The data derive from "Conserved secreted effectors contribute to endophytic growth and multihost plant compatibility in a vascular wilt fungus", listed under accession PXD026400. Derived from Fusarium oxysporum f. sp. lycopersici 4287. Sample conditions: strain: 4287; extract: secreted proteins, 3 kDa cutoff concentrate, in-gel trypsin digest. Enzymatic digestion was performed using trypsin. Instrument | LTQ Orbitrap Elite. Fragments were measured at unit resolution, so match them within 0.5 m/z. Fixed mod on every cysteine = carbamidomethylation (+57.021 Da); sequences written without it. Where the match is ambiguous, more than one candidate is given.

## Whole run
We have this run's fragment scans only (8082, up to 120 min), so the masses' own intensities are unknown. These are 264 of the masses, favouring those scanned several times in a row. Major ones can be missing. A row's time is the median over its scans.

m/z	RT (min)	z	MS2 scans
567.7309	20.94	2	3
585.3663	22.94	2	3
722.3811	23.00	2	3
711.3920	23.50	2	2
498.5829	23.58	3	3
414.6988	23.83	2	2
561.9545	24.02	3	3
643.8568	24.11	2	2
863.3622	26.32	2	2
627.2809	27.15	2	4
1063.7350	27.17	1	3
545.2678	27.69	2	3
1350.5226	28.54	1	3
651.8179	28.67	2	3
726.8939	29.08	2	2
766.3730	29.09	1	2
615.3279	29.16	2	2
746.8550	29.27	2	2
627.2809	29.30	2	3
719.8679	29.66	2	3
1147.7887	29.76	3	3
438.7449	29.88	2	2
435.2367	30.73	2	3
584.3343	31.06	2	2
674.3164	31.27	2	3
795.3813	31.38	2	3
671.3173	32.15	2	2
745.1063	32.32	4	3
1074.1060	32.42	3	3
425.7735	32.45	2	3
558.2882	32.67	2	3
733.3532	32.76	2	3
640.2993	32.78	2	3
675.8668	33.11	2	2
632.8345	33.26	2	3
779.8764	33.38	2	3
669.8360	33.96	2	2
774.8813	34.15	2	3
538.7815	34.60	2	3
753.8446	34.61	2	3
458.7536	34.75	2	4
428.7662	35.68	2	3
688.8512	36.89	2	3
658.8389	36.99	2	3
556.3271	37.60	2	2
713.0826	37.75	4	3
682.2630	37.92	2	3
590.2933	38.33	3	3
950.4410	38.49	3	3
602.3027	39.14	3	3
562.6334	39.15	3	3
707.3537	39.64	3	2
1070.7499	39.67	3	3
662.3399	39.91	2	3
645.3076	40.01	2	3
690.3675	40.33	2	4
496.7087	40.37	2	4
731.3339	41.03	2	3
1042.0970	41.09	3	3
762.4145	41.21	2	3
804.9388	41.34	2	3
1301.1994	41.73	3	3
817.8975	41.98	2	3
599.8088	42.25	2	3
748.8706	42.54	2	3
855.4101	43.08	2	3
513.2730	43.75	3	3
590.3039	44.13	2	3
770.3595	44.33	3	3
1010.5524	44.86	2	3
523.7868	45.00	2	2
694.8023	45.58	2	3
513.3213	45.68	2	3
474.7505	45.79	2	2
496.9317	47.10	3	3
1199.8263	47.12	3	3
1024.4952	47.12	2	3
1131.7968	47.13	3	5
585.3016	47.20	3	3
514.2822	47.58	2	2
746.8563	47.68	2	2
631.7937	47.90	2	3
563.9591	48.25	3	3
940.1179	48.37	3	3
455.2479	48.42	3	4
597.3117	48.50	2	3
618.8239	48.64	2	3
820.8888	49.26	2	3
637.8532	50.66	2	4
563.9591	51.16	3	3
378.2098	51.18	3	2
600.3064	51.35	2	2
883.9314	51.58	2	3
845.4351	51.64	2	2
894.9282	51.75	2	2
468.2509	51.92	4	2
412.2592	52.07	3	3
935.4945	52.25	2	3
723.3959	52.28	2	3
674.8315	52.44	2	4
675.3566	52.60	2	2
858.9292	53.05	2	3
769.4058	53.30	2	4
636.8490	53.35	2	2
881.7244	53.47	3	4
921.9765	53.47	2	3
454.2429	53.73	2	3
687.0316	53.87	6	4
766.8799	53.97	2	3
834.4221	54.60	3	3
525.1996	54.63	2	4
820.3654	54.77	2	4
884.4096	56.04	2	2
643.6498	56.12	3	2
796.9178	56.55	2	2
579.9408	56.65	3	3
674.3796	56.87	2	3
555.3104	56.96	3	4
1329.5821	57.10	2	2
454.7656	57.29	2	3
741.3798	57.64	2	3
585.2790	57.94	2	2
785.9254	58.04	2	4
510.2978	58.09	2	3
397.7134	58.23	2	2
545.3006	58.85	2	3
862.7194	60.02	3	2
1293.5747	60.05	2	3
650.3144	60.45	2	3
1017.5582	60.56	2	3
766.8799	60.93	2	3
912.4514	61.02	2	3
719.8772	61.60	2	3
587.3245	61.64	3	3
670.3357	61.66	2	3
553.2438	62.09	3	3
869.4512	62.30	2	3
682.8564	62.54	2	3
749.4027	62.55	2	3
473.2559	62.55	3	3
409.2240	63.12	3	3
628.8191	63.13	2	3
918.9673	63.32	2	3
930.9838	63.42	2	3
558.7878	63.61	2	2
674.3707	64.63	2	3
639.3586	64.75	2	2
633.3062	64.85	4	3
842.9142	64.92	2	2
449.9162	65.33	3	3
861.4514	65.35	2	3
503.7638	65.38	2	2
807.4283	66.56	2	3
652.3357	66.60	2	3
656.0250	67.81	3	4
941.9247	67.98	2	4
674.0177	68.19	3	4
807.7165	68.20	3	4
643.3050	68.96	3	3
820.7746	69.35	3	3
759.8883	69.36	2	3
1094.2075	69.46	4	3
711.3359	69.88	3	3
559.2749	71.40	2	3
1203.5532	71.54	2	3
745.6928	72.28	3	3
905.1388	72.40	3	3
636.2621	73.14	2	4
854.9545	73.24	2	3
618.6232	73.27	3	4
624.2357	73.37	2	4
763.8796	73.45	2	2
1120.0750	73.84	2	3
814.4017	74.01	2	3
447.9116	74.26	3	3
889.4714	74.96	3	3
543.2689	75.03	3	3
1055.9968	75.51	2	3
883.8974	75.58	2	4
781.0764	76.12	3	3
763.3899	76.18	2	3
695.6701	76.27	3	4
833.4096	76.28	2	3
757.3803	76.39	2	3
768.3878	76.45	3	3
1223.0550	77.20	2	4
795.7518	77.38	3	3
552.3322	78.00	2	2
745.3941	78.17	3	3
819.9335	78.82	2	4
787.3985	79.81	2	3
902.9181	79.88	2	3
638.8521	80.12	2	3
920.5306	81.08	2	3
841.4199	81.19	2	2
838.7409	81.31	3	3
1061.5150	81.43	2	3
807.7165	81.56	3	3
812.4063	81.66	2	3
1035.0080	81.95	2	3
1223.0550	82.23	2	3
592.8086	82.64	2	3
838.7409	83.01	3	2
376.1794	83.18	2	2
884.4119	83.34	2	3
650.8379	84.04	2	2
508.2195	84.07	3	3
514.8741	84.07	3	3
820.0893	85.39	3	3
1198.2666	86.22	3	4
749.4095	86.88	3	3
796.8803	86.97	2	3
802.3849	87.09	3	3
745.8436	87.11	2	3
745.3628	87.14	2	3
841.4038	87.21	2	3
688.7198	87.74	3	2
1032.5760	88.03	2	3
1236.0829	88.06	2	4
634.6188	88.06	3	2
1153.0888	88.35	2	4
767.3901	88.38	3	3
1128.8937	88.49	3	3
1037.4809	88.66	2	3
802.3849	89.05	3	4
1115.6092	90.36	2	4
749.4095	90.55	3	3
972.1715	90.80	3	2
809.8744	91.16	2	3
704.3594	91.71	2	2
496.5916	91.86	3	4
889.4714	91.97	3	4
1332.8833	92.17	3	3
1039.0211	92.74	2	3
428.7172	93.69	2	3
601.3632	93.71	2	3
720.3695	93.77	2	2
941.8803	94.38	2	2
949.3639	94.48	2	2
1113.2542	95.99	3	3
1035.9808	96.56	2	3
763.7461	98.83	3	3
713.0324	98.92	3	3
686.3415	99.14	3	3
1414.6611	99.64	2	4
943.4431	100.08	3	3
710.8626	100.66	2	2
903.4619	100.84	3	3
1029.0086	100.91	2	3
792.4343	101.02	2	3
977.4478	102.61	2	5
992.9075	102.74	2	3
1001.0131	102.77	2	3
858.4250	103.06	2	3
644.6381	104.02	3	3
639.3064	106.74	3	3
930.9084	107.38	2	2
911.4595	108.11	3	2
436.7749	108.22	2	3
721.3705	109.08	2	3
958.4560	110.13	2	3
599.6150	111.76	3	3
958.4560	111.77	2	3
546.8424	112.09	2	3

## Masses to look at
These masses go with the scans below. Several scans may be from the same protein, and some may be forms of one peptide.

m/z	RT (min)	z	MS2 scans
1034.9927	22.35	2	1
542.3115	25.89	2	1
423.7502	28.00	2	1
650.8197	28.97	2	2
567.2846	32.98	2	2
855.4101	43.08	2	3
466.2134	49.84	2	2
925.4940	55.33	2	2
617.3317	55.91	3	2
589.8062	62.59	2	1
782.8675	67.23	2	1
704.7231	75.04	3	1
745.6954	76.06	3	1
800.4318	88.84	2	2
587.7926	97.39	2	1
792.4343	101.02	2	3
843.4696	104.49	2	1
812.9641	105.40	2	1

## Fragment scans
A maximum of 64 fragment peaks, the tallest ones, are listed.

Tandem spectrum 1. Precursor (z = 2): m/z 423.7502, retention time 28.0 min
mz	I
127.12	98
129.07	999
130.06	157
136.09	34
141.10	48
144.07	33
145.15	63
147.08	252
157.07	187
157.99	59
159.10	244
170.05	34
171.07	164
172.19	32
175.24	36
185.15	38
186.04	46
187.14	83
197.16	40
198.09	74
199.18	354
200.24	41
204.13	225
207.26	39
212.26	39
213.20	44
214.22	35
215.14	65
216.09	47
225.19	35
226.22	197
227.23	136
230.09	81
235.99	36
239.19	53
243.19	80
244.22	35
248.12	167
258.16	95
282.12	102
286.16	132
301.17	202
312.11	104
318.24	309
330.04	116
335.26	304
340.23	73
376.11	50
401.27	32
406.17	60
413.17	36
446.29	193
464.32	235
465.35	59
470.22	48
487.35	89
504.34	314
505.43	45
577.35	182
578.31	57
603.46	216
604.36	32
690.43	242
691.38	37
What each peak is:
- 147.08: y(1)
- 248.12: y(2)
- 335.26: y(3)
- 464.32: y(4)
- 577.35: y(5)
- 690.43: y(6)
- 157.07: b(2)
- 446.29: y(4)-H2O
- 129.07: a(2)
- 465.35: y(4) isotope
- 578.31: y(5) isotope
- 691.38: y(6) isotope
Match: GVLIESTK
Est. probability: 99%
Next best: none
Protein: Rhodanese domain-containing protein (FOXG_17741, A0A0J9UG34)

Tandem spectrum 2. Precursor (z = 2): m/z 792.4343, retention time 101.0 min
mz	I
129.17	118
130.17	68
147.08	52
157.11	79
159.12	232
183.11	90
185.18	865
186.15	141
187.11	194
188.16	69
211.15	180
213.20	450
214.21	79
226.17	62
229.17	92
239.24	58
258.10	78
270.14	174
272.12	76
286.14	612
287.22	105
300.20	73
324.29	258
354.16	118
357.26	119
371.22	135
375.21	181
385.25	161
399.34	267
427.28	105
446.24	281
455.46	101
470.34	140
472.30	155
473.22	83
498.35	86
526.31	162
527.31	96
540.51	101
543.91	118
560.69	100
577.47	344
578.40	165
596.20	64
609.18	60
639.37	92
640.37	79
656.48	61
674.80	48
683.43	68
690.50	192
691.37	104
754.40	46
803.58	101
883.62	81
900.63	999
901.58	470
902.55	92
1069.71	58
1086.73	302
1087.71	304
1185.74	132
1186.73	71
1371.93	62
What each peak is:
- 147.08: y(1)
- 375.21: y(4)
- 446.24: y(5)
- 577.47: y(6)
- 690.50: y(7)
- 803.58: y(8)
- 900.63: y(9)
- 1086.73: y(10)
- 543.91: y(10)++
- 1185.74: y(11)
- 1371.93: y(13)
- 213.20: b(2)
- 270.14: b(3)
- 399.34: b(4)
- 498.35: b(5)
- 129.17: y(1)-H2O
- 300.20: y(3)-H2O
- 357.26: y(4)-H2O
- 883.62: y(9)-NH3
- 1069.71: y(10)-NH3
- 185.18: a(2)
- 371.22: a(4)
- 470.34: a(5)
- 656.48: a(6)
- 159.12: imm W
- 578.40: y(6) isotope
- 691.37: y(7) isotope
- 901.58: y(9) isotope
- 1186.73: y(11) isotope
Match: IVGEVWPLIMAGGNK
Est. probability: 99%
Next best: none
Protein: Rhodanese domain-containing protein (FOXG_17741, A0A0J9UG34)

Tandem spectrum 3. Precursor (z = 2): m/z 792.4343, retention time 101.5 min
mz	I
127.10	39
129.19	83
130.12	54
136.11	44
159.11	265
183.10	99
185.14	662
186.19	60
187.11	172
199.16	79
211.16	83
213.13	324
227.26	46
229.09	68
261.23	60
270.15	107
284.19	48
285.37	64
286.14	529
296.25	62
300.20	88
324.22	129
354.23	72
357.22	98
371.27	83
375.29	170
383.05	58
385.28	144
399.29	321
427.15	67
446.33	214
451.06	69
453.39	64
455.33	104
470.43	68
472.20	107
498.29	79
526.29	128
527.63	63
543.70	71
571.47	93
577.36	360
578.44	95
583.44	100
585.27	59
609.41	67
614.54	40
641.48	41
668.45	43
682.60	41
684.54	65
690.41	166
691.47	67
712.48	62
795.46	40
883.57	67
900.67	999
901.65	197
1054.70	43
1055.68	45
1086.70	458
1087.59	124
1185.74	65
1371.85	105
Same precursor as scan 2. The peaks in common include scan 2's y(4), y(5), y(6), y(7), y(9), y(10), y(11) and y(13).
What each peak is:
- 261.23: y(2)
- 375.29: y(4)
- 446.33: y(5)
- 577.36: y(6)
- 690.41: y(7)
- 900.67: y(9)
- 451.06: y(9)++
- 1086.70: y(10)
- 1185.74: y(11)
- 1371.85: y(13)
- 213.13: b(2)
- 270.15: b(3)
- 399.29: b(4)
- 498.29: b(5)
- 684.54: b(6)
- 129.19: y(1)-H2O
- 300.20: y(3)-H2O
- 357.22: y(4)-H2O
- 883.57: y(9)-NH3
- 185.14: a(2)
- 371.27: a(4)
- 470.43: a(5)
- 159.11: imm W
- 578.44: y(6) isotope
- 691.47: y(7) isotope
- 901.65: y(9) isotope
- 1087.59: y(10) isotope
Match: IVGEVWPLIMAGGNK
Est. probability: 99%
Next best: none
Protein: Rhodanese domain-containing protein (FOXG_17741, A0A0J9UG34)

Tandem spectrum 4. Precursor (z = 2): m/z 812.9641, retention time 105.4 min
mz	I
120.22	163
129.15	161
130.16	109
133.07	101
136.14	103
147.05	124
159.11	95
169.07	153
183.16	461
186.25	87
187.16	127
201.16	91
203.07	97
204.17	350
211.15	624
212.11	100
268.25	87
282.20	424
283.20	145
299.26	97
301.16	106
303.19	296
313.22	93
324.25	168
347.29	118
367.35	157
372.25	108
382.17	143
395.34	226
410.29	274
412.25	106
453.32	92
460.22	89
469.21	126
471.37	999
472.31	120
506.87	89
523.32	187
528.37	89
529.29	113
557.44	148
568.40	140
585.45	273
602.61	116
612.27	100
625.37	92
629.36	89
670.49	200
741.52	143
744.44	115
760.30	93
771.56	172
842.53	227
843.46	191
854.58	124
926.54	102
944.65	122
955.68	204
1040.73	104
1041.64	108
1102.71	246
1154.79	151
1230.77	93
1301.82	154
What each peak is:
- 147.05: y(1)
- 204.17: y(2)
- 303.19: y(3)
- 471.37: y(5)
- 585.45: y(6)
- 771.56: y(7)
- 842.53: y(8)
- 955.68: y(9)
- 1102.71: y(10)
- 1230.77: y(11)
- 1301.82: y(12)
- 211.15: b(2)
- 324.25: b(3)
- 395.34: b(4)
- 523.32: b(5)
- 670.49: b(6)
- 854.58: b(8)
- 1040.73: b(9)
- 1154.79: b(10)
- 129.15: y(1)-H2O
- 186.25: y(2)-H2O
- 187.16: y(2)-NH3
- 453.32: y(5)-H2O
- 568.40: y(6)-NH3
- 183.16: a(2)
- 367.35: a(4)
- 120.22: imm F
- 159.11: imm W
- 472.31: y(5) isotope
Match: LPLAQFLAWNPAVGK
Est. probability: 99%
Next best: none
Protein: LysM domain-containing protein (FOXG_16948, A0A0J9WB89)

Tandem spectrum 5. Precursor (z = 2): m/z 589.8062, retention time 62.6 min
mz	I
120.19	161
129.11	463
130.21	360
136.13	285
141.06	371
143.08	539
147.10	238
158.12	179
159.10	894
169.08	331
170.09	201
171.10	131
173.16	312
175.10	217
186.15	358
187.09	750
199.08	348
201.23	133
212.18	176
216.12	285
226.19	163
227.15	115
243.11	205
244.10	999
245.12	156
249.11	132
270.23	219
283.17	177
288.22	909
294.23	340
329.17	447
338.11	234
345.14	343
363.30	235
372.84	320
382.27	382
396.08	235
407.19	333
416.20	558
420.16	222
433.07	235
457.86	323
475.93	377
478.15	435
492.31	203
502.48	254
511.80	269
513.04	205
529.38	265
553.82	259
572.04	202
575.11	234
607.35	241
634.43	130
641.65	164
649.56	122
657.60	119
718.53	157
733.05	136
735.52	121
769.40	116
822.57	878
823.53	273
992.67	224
What each peak is:
- 147.10: y(1)
- 294.23: y(2)
- 407.19: y(3)
- 478.15: y(4)
- 607.35: y(5)
- 735.52: y(6)
- 822.57: y(7)
- 992.67: y(9)
- 187.09: b(2)
- 244.10: b(3)
- 129.11: y(1)-H2O
- 169.08: b(2)-H2O
- 226.19: b(3)-H2O
- 159.10: a(2)
- 216.12: a(3)
- 120.19: imm F
- 823.53: y(7) isotope
Match: DAGISQEALFK
Est. probability: 99%
Next best: none
Protein: FAD-binding PCMH-type domain-containing protein (FOXG_09788, A0A0J9WPJ7)

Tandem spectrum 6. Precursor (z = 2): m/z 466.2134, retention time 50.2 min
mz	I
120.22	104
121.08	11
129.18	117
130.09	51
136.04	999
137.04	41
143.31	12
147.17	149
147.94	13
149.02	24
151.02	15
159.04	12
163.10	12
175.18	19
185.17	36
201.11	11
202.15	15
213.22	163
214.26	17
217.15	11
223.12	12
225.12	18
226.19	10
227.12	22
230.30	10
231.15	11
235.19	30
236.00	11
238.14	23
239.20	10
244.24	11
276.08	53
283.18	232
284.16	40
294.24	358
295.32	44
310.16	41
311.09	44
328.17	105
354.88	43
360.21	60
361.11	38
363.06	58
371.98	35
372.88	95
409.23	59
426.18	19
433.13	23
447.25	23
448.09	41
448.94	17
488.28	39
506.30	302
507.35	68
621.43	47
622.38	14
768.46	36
What each peak is:
- 147.17: y(1)
- 294.24: y(2)
- 409.23: y(3)
- 506.30: y(4)
- 621.43: y(5)
- 768.46: y(6)
- 311.09: b(2)
- 129.18: y(1)-H2O
- 488.28: y(4)-H2O
- 283.18: a(2)
- 120.22: imm F
- 507.35: y(4) isotope
- 622.38: y(5) isotope
Match: YFDPDFK
Est. probability: 95%
Next best: none
Protein: Rhodanese domain-containing protein (FOXG_17741, A0A0J9UG34)

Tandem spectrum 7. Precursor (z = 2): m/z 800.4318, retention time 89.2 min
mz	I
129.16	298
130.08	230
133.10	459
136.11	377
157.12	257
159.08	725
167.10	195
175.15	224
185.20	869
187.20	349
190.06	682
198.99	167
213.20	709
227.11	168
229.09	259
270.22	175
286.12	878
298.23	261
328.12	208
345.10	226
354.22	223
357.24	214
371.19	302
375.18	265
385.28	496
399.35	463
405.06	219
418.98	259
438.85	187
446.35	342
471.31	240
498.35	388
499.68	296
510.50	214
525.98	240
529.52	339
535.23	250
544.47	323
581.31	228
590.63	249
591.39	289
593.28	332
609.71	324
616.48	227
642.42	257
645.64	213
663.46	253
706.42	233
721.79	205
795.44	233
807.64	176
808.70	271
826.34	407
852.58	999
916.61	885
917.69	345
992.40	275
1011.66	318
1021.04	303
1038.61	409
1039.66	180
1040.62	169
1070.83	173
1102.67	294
Compared with scan 2, this peptide measures about 15.99 Da heavier. Shared peaks include scan 2's b(2), b(3), b(4), b(5), y(4) and y(5). Shifted by that mass: scan 2's y(6) to 593.28, y(7) to 706.42, y(9) to 916.61, y(10) to 1102.67.
What each peak is:
- 375.18: y(4)
- 446.35: y(5)
- 593.28: y(6)
- 706.42: y(7)
- 916.61: y(9)
- 1102.67: y(10)
- 213.20: b(2)
- 270.22: b(3)
- 399.35: b(4)
- 498.35: b(5)
- 129.16: y(1)-H2O
- 357.24: y(4)-H2O
- 185.20: a(2)
- 159.08: imm W
- 917.69: y(9) isotope
Match: IVGEVWPLIM(+15.99)AGGNK
Est. probability: 99%
Next best: none
Protein: Rhodanese domain-containing protein (FOXG_17741, A0A0J9UG34)

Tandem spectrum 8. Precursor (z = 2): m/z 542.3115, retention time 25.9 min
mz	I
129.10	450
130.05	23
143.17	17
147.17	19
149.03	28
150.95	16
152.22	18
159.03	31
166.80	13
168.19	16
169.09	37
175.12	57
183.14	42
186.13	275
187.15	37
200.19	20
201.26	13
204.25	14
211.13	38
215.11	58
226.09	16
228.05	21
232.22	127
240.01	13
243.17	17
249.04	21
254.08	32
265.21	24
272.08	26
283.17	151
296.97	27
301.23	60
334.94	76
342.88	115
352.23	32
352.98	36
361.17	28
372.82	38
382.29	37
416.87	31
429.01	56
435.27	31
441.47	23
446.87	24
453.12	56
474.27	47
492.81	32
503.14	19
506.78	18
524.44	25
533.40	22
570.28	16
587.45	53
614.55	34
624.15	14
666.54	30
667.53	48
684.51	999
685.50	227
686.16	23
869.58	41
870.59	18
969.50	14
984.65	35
What each peak is:
- 175.12: y(1)
- 232.22: y(2)
- 361.17: y(3)
- 474.27: y(4)
- 587.45: y(5)
- 684.51: y(6)
- 342.88: y(6)++
- 869.58: y(8)
- 984.65: y(9)
- 492.81: y(9)++
- 272.08: b(3)
- 666.54: y(6)-H2O
- 667.53: y(6)-NH3
- 254.08: b(3)-H2O
- 382.29: b(4)-H2O
- 533.40: parent-H2O++
- 685.50: y(6) isotope
- 870.59: y(8) isotope
Match: VDGKPLLEGR
Est. probability: 99%
Next best: none
Protein: D-lactate dehydratase (FOXG_09029, A0A0J9WNW7)

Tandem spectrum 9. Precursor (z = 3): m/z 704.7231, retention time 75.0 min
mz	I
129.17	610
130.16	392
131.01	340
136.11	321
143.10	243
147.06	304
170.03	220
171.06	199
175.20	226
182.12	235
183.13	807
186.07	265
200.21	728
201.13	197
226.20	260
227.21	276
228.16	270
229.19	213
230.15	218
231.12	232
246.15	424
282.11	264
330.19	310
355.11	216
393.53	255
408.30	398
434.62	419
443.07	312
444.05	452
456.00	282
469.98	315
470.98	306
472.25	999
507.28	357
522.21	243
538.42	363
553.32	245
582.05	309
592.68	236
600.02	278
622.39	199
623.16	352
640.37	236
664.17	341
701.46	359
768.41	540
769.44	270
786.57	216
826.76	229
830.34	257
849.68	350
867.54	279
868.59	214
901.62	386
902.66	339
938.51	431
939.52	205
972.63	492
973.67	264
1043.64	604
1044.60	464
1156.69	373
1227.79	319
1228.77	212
What each peak is:
- 147.06: y(1)
- 246.15: y(2)
- 472.25: y(4)
- 701.46: y(6)
- 830.34: y(7)
- 901.62: y(8)
- 972.63: y(9)
- 1043.64: y(10)
- 522.21: y(10)++
- 1156.69: y(11)
- 1227.79: y(12)
- 664.17: y(13)++
- 786.57: b(8)
- 129.17: y(1)-H2O
- 282.11: b(3)-NH3
- 640.37: b(7)-NH3
- 768.41: b(8)-H2O
- 867.54: b(9)-H2O
- 469.98: b(10)-H2O++
- 200.21: a(2)
- 443.07: y(13)+++ or b(5)
- 973.67: y(9) isotope
- 1044.60: y(10) isotope
- 1228.77: y(12) isotope
Match: QVASGLTEVALAAAETKPEVK
Est. probability: 99%
Next best: none
Protein: Peptidase M14 domain-containing protein (FOXG_04084, A0A0J9WJM6)

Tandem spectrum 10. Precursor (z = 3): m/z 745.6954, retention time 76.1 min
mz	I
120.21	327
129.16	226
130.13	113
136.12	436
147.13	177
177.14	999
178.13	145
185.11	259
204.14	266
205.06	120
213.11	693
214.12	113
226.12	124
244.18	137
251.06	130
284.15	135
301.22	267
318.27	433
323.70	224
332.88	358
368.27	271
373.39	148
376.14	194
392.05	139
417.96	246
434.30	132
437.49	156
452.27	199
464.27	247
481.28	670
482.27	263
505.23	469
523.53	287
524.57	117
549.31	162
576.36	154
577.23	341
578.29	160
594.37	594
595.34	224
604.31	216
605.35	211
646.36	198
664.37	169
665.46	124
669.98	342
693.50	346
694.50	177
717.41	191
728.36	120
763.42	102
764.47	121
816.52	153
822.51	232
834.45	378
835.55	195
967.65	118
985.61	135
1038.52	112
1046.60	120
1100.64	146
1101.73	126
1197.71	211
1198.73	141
What each peak is:
- 147.13: y(1)
- 204.14: y(2)
- 318.27: y(3)
- 481.28: y(4)
- 594.37: y(5)
- 693.50: y(6)
- 822.51: y(7)
- 985.61: y(8)
- 1100.64: y(9)
- 1197.71: y(10)
- 1038.52: b(11)
- 129.16: y(1)-H2O
- 301.22: y(3)-NH3
- 464.27: y(4)-NH3
- 576.36: y(5)-H2O
- 284.15: b(3)-H2O
- 177.14: a(2)
- 967.65: y(18)++ or b(10)
- 120.21: imm F
- 136.12: imm Y
- 482.27: y(4) isotope
- 595.34: y(5) isotope
- 694.50: y(6) isotope
- 1101.73: y(9) isotope
- 1198.73: y(10) isotope
Match: GFPDVAGHSVAPDYEVIYNGK
Est. probability: 99%
Next best: none
Protein: tripeptidyl-peptidase II (FOXG_17187, A0A0J9WA46)

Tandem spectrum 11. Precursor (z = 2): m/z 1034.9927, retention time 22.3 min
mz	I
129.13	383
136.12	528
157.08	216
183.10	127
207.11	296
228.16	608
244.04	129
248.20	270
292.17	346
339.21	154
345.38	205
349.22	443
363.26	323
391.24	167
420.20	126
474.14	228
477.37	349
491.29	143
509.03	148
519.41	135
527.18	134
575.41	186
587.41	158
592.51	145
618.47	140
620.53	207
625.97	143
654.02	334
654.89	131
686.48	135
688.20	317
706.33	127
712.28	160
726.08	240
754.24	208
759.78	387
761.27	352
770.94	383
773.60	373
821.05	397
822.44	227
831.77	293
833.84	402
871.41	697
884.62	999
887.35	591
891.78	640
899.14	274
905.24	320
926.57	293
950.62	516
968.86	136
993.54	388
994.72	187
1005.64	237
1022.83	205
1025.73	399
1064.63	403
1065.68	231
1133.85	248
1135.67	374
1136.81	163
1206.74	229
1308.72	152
What each peak is:
- 248.20: y(2)
- 349.22: y(3)
- 477.37: y(4)
- 592.51: y(5)
- 706.33: y(6)
- 993.54: y(9)
- 1064.63: y(10)
- 1135.67: y(11)
- 1206.74: y(12)
- 157.08: b(2)
- 228.16: b(3)
- 391.24: b(4)
- 519.41: b(5)
- 1005.64: b(10)
- 575.41: y(5)-NH3
- 129.13: a(2)
- 363.26: a(4)
- 491.29: a(5)
- 1025.73: parent-H2O++
- 136.12: imm Y
- 994.72: y(9) isotope
- 1065.68: y(10) isotope
- 1136.81: y(11) isotope
Match: GVAYQQDTAAAGETNDKTTK
Est. probability: 99%
Next best: none
Protein: 1,3-beta-glucanosyltransferase (FOXG_18811, A0A0J9UNY6)

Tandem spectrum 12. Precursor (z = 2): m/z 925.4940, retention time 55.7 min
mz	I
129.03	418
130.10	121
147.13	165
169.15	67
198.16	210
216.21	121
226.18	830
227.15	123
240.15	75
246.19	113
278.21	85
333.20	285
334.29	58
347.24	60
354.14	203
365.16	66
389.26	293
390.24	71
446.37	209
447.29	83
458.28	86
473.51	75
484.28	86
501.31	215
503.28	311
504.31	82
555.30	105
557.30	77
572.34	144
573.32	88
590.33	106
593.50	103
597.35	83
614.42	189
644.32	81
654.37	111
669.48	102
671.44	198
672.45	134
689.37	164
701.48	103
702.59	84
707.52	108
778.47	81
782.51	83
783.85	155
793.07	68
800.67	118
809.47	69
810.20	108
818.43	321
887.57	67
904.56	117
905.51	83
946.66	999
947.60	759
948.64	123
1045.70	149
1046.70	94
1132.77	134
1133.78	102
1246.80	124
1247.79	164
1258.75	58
What each peak is:
- 147.13: y(1)
- 246.19: y(2)
- 333.20: y(3)
- 446.37: y(4)
- 593.50: y(5)
- 707.52: y(6)
- 778.47: y(7)
- 946.66: y(9)
- 1045.70: y(10)
- 1132.77: y(11)
- 1246.80: y(12)
- 818.43: y(15)++
- 216.21: b(2)
- 904.56: b(8)
- 501.31: b(9)++
- 572.34: b(11)++
- 198.16: b(2)-H2O
- 701.48: b(6)-NH3
- 887.57: b(8)-NH3
- 447.29: y(4) isotope
- 905.51: b(8) isotope
- 947.60: y(9) isotope
- 1046.70: y(10) isotope
- 1133.78: y(11) isotope
Match: SKPQYNSVPAANFISVK
Est. probability: 99%
Next best: none
Protein: Rhodanese domain-containing protein (FOXG_17741, A0A0J9UG34)

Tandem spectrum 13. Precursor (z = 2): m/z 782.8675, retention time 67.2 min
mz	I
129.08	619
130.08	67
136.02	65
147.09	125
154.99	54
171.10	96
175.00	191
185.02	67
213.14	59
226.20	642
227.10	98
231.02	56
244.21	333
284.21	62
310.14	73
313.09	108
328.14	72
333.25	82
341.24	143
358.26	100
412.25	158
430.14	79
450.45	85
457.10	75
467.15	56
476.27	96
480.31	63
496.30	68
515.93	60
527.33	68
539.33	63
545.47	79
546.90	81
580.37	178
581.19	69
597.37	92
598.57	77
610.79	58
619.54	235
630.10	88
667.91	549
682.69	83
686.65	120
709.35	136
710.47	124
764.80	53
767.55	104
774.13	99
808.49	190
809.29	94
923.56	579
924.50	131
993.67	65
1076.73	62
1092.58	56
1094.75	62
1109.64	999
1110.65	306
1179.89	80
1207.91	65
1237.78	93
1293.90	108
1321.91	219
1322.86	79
What each peak is:
- 175.00: y(1)
- 467.15: y(3)
- 580.37: y(4)
- 709.35: y(5)
- 808.49: y(6)
- 923.56: y(7)
- 1109.64: y(8)
- 1237.78: y(9)
- 619.54: y(9)++
- 667.91: y(10)++
- 231.02: b(2)
- 328.14: b(3)
- 1092.58: y(8)-NH3
- 213.14: b(2)-H2O
- 310.14: b(3)-H2O
- 774.13: parent-H2O++
- 136.02: imm Y
- 581.19: y(4) isotope
- 924.50: y(7) isotope
- 1110.65: y(8) isotope
Match: DDPKWDVELYER
Est. probability: 99%
Next best: none
Protein: 1,3-beta-glucanosyltransferase (FOXG_18811, A0A0J9UNY6)

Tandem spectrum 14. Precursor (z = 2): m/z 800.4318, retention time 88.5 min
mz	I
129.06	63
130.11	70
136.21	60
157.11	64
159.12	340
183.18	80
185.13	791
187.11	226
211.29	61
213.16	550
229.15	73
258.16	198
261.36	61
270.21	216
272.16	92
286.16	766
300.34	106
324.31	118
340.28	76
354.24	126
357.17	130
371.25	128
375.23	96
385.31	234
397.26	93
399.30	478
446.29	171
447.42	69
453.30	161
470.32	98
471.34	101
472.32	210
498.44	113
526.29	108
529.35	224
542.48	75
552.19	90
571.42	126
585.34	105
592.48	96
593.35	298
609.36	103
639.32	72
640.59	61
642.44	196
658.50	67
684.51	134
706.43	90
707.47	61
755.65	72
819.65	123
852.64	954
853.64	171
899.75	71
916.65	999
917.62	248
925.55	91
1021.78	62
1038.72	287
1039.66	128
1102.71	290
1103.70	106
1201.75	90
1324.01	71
Same precursor as scan 7. Recurring here: that scan's b(4), b(5), y(4), y(5), y(6), y(7), y(9) and y(10).
What each peak is:
- 261.36: y(2)
- 375.23: y(4)
- 446.29: y(5)
- 593.35: y(6)
- 706.43: y(7)
- 819.65: y(8)
- 916.65: y(9)
- 1102.71: y(10)
- 552.19: y(10)++
- 1201.75: y(11)
- 213.16: b(2)
- 270.21: b(3)
- 399.30: b(4)
- 498.44: b(5)
- 684.51: b(6)
- 129.06: y(1)-H2O
- 130.11: y(1)-NH3
- 300.34: y(3)-H2O
- 357.17: y(4)-H2O
- 185.13: a(2)
- 371.25: a(4)
- 470.32: a(5)
- 159.12: imm W
- 447.42: y(5) isotope
- 917.62: y(9) isotope
- 1103.70: y(10) isotope
Match: IVGEVWPLIM(+15.99)AGGNK
Est. probability: 99%
Next best: none
Protein: Rhodanese domain-containing protein (FOXG_17741, A0A0J9UG34)

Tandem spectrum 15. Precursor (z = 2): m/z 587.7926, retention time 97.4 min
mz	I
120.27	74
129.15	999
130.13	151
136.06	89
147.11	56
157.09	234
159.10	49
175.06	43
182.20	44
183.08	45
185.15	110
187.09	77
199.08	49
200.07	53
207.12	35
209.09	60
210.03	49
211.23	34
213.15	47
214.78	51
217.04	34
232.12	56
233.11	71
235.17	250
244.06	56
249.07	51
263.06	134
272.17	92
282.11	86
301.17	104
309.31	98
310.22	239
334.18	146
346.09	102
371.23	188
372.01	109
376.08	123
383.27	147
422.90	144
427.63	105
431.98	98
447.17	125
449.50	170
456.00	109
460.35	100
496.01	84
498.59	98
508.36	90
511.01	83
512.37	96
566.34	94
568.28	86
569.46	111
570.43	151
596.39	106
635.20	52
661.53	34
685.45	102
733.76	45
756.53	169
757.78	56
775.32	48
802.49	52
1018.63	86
What each peak is:
- 147.11: y(1)
- 310.22: y(2)
- 570.43: y(4)
- 685.45: y(5)
- 756.53: y(6)
- 1018.63: y(8)
- 157.09: b(2)
- 272.17: b(3)
- 129.15: a(2)
- 244.06: a(3)
- 120.27: imm F
- 136.06: imm Y
Match: GVDFADFLYK
Est. probability: 99%
Next best: none
Protein: chitinase (FOXG_03402, A0A0J9UJ41)

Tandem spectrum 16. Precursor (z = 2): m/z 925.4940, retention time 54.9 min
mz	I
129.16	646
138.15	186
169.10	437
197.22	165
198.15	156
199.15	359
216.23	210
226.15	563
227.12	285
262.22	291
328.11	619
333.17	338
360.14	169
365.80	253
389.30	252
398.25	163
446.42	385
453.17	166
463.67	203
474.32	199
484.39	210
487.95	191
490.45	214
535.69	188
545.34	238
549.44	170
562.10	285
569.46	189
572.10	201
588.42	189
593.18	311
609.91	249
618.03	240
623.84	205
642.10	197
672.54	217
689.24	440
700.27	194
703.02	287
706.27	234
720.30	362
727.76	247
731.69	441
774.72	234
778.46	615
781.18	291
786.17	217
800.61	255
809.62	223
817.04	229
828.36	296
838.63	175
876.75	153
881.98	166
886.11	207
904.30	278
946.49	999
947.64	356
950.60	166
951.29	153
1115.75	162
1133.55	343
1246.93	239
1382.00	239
The same precursor as scan 12. Recurring here: scan 12's b(2), b(8), y(3), y(4), y(5), y(7) and y(9).
What each peak is:
- 333.17: y(3)
- 446.42: y(4)
- 593.18: y(5)
- 778.46: y(7)
- 946.49: y(9)
- 623.84: y(12)++
- 881.98: y(16)++
- 216.23: b(2)
- 904.30: b(8)
- 703.02: b(13)++
- 129.16: y(1)-H2O
- 199.15: b(2)-NH3
- 700.27: b(6)-H2O
- 947.64: y(9) isotope
Match: SKPQYNSVPAANFISVK
Est. probability: 99%
Next best: none
Protein: Rhodanese domain-containing protein (FOXG_17741, A0A0J9UG34)

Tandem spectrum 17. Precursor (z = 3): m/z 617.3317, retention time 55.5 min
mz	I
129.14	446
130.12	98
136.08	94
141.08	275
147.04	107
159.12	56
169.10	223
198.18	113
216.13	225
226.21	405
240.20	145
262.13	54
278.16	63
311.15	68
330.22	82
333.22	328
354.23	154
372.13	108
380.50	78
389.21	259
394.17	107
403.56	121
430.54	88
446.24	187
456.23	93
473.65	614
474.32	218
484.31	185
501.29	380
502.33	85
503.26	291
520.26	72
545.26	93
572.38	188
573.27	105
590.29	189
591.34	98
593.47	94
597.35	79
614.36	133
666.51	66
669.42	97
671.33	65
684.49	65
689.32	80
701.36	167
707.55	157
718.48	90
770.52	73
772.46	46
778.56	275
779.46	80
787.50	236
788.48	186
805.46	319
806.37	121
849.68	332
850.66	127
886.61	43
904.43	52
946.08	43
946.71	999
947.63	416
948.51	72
The same neutral mass as scan 12, at another charge and at about the same time. The peaks in common include scan 12's b(11)++, y(1), y(3), y(4), y(5), y(6), y(7) and y(9).
What each peak is:
- 147.04: y(1)
- 333.22: y(3)
- 446.24: y(4)
- 593.47: y(5)
- 707.55: y(6)
- 778.56: y(7)
- 849.68: y(8)
- 946.71: y(9)
- 473.65: y(9)++
- 216.13: b(2)
- 718.48: b(6)
- 805.46: b(7)
- 403.56: b(7)++
- 904.43: b(8)
- 501.29: b(9)++
- 572.38: b(11)++
- 129.14: y(1)-H2O
- 198.18: b(2)-H2O
- 701.36: b(6)-NH3
- 787.50: b(7)-H2O
- 886.61: b(8)-H2O
- 136.08: imm Y
- 779.46: y(7) isotope
- 806.37: b(7) isotope
- 850.66: y(8) isotope
- 947.63: y(9) isotope
Match: SKPQYNSVPAANFISVK
Est. probability: 99%
Next best: none
Protein: Rhodanese domain-containing protein (FOXG_17741, A0A0J9UG34)

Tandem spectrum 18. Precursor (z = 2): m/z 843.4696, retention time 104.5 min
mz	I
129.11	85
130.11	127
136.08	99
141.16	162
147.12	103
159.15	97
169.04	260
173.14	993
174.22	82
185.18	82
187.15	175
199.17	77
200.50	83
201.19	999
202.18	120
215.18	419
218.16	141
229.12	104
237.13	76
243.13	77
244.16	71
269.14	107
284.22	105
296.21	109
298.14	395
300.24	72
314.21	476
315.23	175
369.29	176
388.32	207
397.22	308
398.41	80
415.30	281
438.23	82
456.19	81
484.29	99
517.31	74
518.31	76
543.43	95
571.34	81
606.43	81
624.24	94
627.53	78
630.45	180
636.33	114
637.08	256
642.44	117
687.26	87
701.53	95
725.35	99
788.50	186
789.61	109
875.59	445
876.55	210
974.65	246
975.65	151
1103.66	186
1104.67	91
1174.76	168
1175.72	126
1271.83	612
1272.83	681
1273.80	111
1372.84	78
What each peak is:
- 147.12: y(1)
- 218.16: y(2)
- 388.32: y(4)
- 517.31: y(5)
- 630.45: y(6)
- 701.53: y(7)
- 788.50: y(8)
- 875.59: y(9)
- 438.23: y(9)++
- 974.65: y(10)
- 1103.66: y(11)
- 1174.76: y(12)
- 1271.83: y(13)
- 636.33: y(13)++
- 1372.84: y(14)
- 201.19: b(2)
- 314.21: b(3)
- 415.30: b(4)
- 129.11: y(1)-H2O
- 130.11: y(1)-NH3
- 627.53: y(13)-H2O++
- 296.21: b(3)-H2O
- 397.22: b(4)-H2O
- 173.14: a(2)
- 484.29: a(5)
- 398.41: b(4)-H2O isotope
- 789.61: y(8) isotope
- 876.55: y(9) isotope
- 975.65: y(10) isotope
- 1104.67: y(11) isotope
- 1175.72: y(12) isotope
Match: SILTPAEVSSALEGLAK
Est. probability: 99%
Next best: none
Protein: Peptidase M14 domain-containing protein (FOXG_04084, A0A0J9WJM6)

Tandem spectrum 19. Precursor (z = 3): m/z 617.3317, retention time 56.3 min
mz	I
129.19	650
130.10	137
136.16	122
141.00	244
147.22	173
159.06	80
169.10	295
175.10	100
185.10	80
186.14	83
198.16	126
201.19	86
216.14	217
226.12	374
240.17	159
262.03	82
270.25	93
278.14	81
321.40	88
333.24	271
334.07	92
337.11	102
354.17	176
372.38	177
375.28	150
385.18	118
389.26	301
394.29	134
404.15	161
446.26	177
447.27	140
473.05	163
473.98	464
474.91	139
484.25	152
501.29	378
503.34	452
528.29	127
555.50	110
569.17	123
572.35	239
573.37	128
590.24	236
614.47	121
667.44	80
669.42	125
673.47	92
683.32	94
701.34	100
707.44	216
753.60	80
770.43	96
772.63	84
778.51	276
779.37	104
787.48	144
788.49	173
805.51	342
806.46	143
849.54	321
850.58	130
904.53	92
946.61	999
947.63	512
Same precursor as scan 17. Shared peaks include scan 17's y(1), y(3), y(4), y(6), y(7), y(8), y(9) and y(9)++.
What each peak is:
- 147.22: y(1)
- 333.24: y(3)
- 446.26: y(4)
- 707.44: y(6)
- 778.51: y(7)
- 849.54: y(8)
- 946.61: y(9)
- 473.98: y(9)++
- 216.14: b(2)
- 805.51: b(7)
- 904.53: b(8)
- 501.29: b(9)++
- 572.35: b(11)++
- 129.19: y(1)-H2O
- 198.16: b(2)-H2O
- 701.34: b(6)-NH3
- 136.16: imm Y
- 779.37: y(7) isotope
- 806.46: b(7) isotope
- 850.58: y(8) isotope
- 947.63: y(9) isotope
Match: SKPQYNSVPAANFISVK
Est. probability: 99%
Next best: none
Protein: Rhodanese domain-containing protein (FOXG_17741, A0A0J9UG34)

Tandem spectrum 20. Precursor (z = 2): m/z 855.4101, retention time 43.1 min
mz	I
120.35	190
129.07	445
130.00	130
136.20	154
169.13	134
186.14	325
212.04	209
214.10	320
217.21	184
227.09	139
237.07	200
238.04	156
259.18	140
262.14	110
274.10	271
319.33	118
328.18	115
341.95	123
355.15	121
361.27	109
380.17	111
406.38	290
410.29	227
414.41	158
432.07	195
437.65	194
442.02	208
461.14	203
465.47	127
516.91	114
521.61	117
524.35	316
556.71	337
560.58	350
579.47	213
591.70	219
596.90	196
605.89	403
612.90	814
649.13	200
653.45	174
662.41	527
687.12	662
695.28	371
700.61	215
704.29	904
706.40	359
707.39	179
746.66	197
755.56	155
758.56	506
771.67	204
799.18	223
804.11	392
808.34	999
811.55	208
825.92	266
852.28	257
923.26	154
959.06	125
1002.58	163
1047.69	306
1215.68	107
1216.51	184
What each peak is:
- 237.07: y(2)
- 214.10: b(2)
- 341.95: b(4)
- 755.56: b(8)
- 1047.69: b(10)
- 524.35: b(10)++
- 1215.68: b(12)
- 186.14: a(2)
- 136.20: imm Y
Match: NVGAKPSTEYPASGNFA
Est. probability: 45%
Next best: something unlisted - 55%
Protein: Expansin-like EG45 domain-containing protein (FOXG_11583, A0A0J9VL71), if the peptide is right

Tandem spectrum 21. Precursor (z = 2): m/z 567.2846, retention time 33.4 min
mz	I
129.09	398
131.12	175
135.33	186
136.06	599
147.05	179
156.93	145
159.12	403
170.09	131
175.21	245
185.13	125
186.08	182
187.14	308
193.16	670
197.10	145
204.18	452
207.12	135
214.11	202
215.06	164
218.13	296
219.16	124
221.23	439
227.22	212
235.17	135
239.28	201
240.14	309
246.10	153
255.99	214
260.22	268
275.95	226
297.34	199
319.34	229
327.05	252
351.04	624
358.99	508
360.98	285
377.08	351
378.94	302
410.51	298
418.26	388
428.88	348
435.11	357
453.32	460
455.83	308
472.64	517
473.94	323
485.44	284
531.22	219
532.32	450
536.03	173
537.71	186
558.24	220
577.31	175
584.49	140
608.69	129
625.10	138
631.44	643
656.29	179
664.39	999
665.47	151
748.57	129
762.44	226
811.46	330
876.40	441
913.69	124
What each peak is:
- 147.05: y(1)
- 204.18: y(2)
- 319.34: y(3)
- 418.26: y(4)
- 532.32: y(5)
- 631.44: y(6)
- 762.44: y(7)
- 876.40: y(8)
- 159.12: b(2)
- 129.09: y(1)-H2O
- 186.08: y(2)-H2O
- 240.14: b(3)-H2O
- 131.12: a(2)
- 558.24: parent-H2O++
Match: ASVNMVNVDGK
Est. probability: 99%
Next best: none
Protein: Rhodanese domain-containing protein (FOXG_17741, A0A0J9UG34)

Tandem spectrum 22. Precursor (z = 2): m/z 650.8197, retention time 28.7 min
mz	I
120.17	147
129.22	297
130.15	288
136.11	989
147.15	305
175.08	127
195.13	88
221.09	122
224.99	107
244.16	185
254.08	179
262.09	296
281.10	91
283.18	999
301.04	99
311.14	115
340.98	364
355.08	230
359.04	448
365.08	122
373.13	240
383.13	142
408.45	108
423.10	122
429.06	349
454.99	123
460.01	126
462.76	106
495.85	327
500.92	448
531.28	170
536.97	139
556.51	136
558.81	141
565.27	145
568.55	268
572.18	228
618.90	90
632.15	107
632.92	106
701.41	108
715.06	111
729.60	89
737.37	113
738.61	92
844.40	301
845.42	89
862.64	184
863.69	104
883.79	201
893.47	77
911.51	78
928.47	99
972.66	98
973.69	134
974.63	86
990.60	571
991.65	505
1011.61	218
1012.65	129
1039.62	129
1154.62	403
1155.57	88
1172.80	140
What each peak is:
- 147.15: y(1)
- 262.09: y(2)
- 737.37: y(6)
- 990.60: y(8)
- 495.85: y(8)++
- 311.14: b(2)
- 408.45: b(3)
- 911.51: b(7)
- 1039.62: b(8)
- 1154.62: b(9)
- 129.22: y(1)-H2O
- 244.16: y(2)-H2O
- 373.13: y(3)-NH3
- 283.18: a(2)
- 120.17: imm F
- 1155.57: b(9) isotope
Match: YFPRPSYQDK
Est. probability: 90%
Next best: none
Protein: tripeptidyl-peptidase II (FOXG_17187, A0A0J9WA46)

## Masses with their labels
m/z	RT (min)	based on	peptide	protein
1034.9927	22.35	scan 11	GVAYQQDTAAAGETNDKTTK	1,3-beta-glucanosyltransferase (A0A0J9UNY6)
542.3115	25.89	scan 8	VDGKPLLEGR	D-lactate dehydratase (A0A0J9WNW7)
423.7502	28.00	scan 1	GVLIESTK	Rhodanese domain-containing protein (A0A0J9UG34)
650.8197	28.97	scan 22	YFPRPSYQDK	tripeptidyl-peptidase II (A0A0J9WA46)
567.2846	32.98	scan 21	ASVNMVNVDGK	Rhodanese domain-containing protein (A0A0J9UG34)
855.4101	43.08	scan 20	NVGAKPSTEYPASGNFA (only a guess)	Expansin-like EG45 domain-containing protein (A0A0J9VL71), if the peptide is right
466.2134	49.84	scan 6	YFDPDFK	Rhodanese domain-containing protein (A0A0J9UG34)
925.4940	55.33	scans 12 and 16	SKPQYNSVPAANFISVK	Rhodanese domain-containing protein (A0A0J9UG34)
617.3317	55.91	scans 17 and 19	SKPQYNSVPAANFISVK	Rhodanese domain-containing protein (A0A0J9UG34)
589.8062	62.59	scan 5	DAGISQEALFK	FAD-binding PCMH-type domain-containing protein (A0A0J9WPJ7)
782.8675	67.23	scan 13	DDPKWDVELYER	1,3-beta-glucanosyltransferase (A0A0J9UNY6)
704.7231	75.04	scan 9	QVASGLTEVALAAAETKPEVK	Peptidase M14 domain-containing protein (A0A0J9WJM6)
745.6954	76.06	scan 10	GFPDVAGHSVAPDYEVIYNGK	tripeptidyl-peptidase II (A0A0J9WA46)
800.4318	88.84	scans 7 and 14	IVGEVWPLIM(+15.99)AGGNK	Rhodanese domain-containing protein (A0A0J9UG34)
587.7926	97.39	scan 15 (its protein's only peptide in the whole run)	GVDFADFLYK	chitinase (A0A0J9UJ41) (rests on one peptide)
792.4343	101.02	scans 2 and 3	IVGEVWPLIMAGGNK	Rhodanese domain-containing protein (A0A0J9UG34)
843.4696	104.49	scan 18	SILTPAEVSSALEGLAK	Peptidase M14 domain-containing protein (A0A0J9WJM6)
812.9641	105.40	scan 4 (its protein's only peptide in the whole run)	LPLAQFLAWNPAVGK	LysM domain-containing protein (A0A0J9WB89) (rests on one peptide)

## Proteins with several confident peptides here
- Scans 1, 2, 3, 6, 7, 12, 14, 16, 17, 19 and 21: 5 peptides of Rhodanese domain-containing protein (FOXG_17741, A0A0J9UG34). These scans cover residues 497-513, 563-577, 711-718, 771-777 and 846-856 of its 877 residues.
- Scans 9 and 18: 2 peptides of Peptidase M14 domain-containing protein (FOXG_04084, A0A0J9WJM6). These scans cover residues 70-86 and 417-437 of its 445 residues.
- Scans 10 and 22: 2 peptides of tripeptidyl-peptidase II (FOXG_17187, A0A0J9WA46). These scans cover residues 434-443 and 470-490 of its 539 residues.
- Scans 11 and 13: 2 peptides of 1,3-beta-glucanosyltransferase (FOXG_18811, A0A0J9UNY6). These scans cover residues 41-60 and 125-136 of its 518 residues.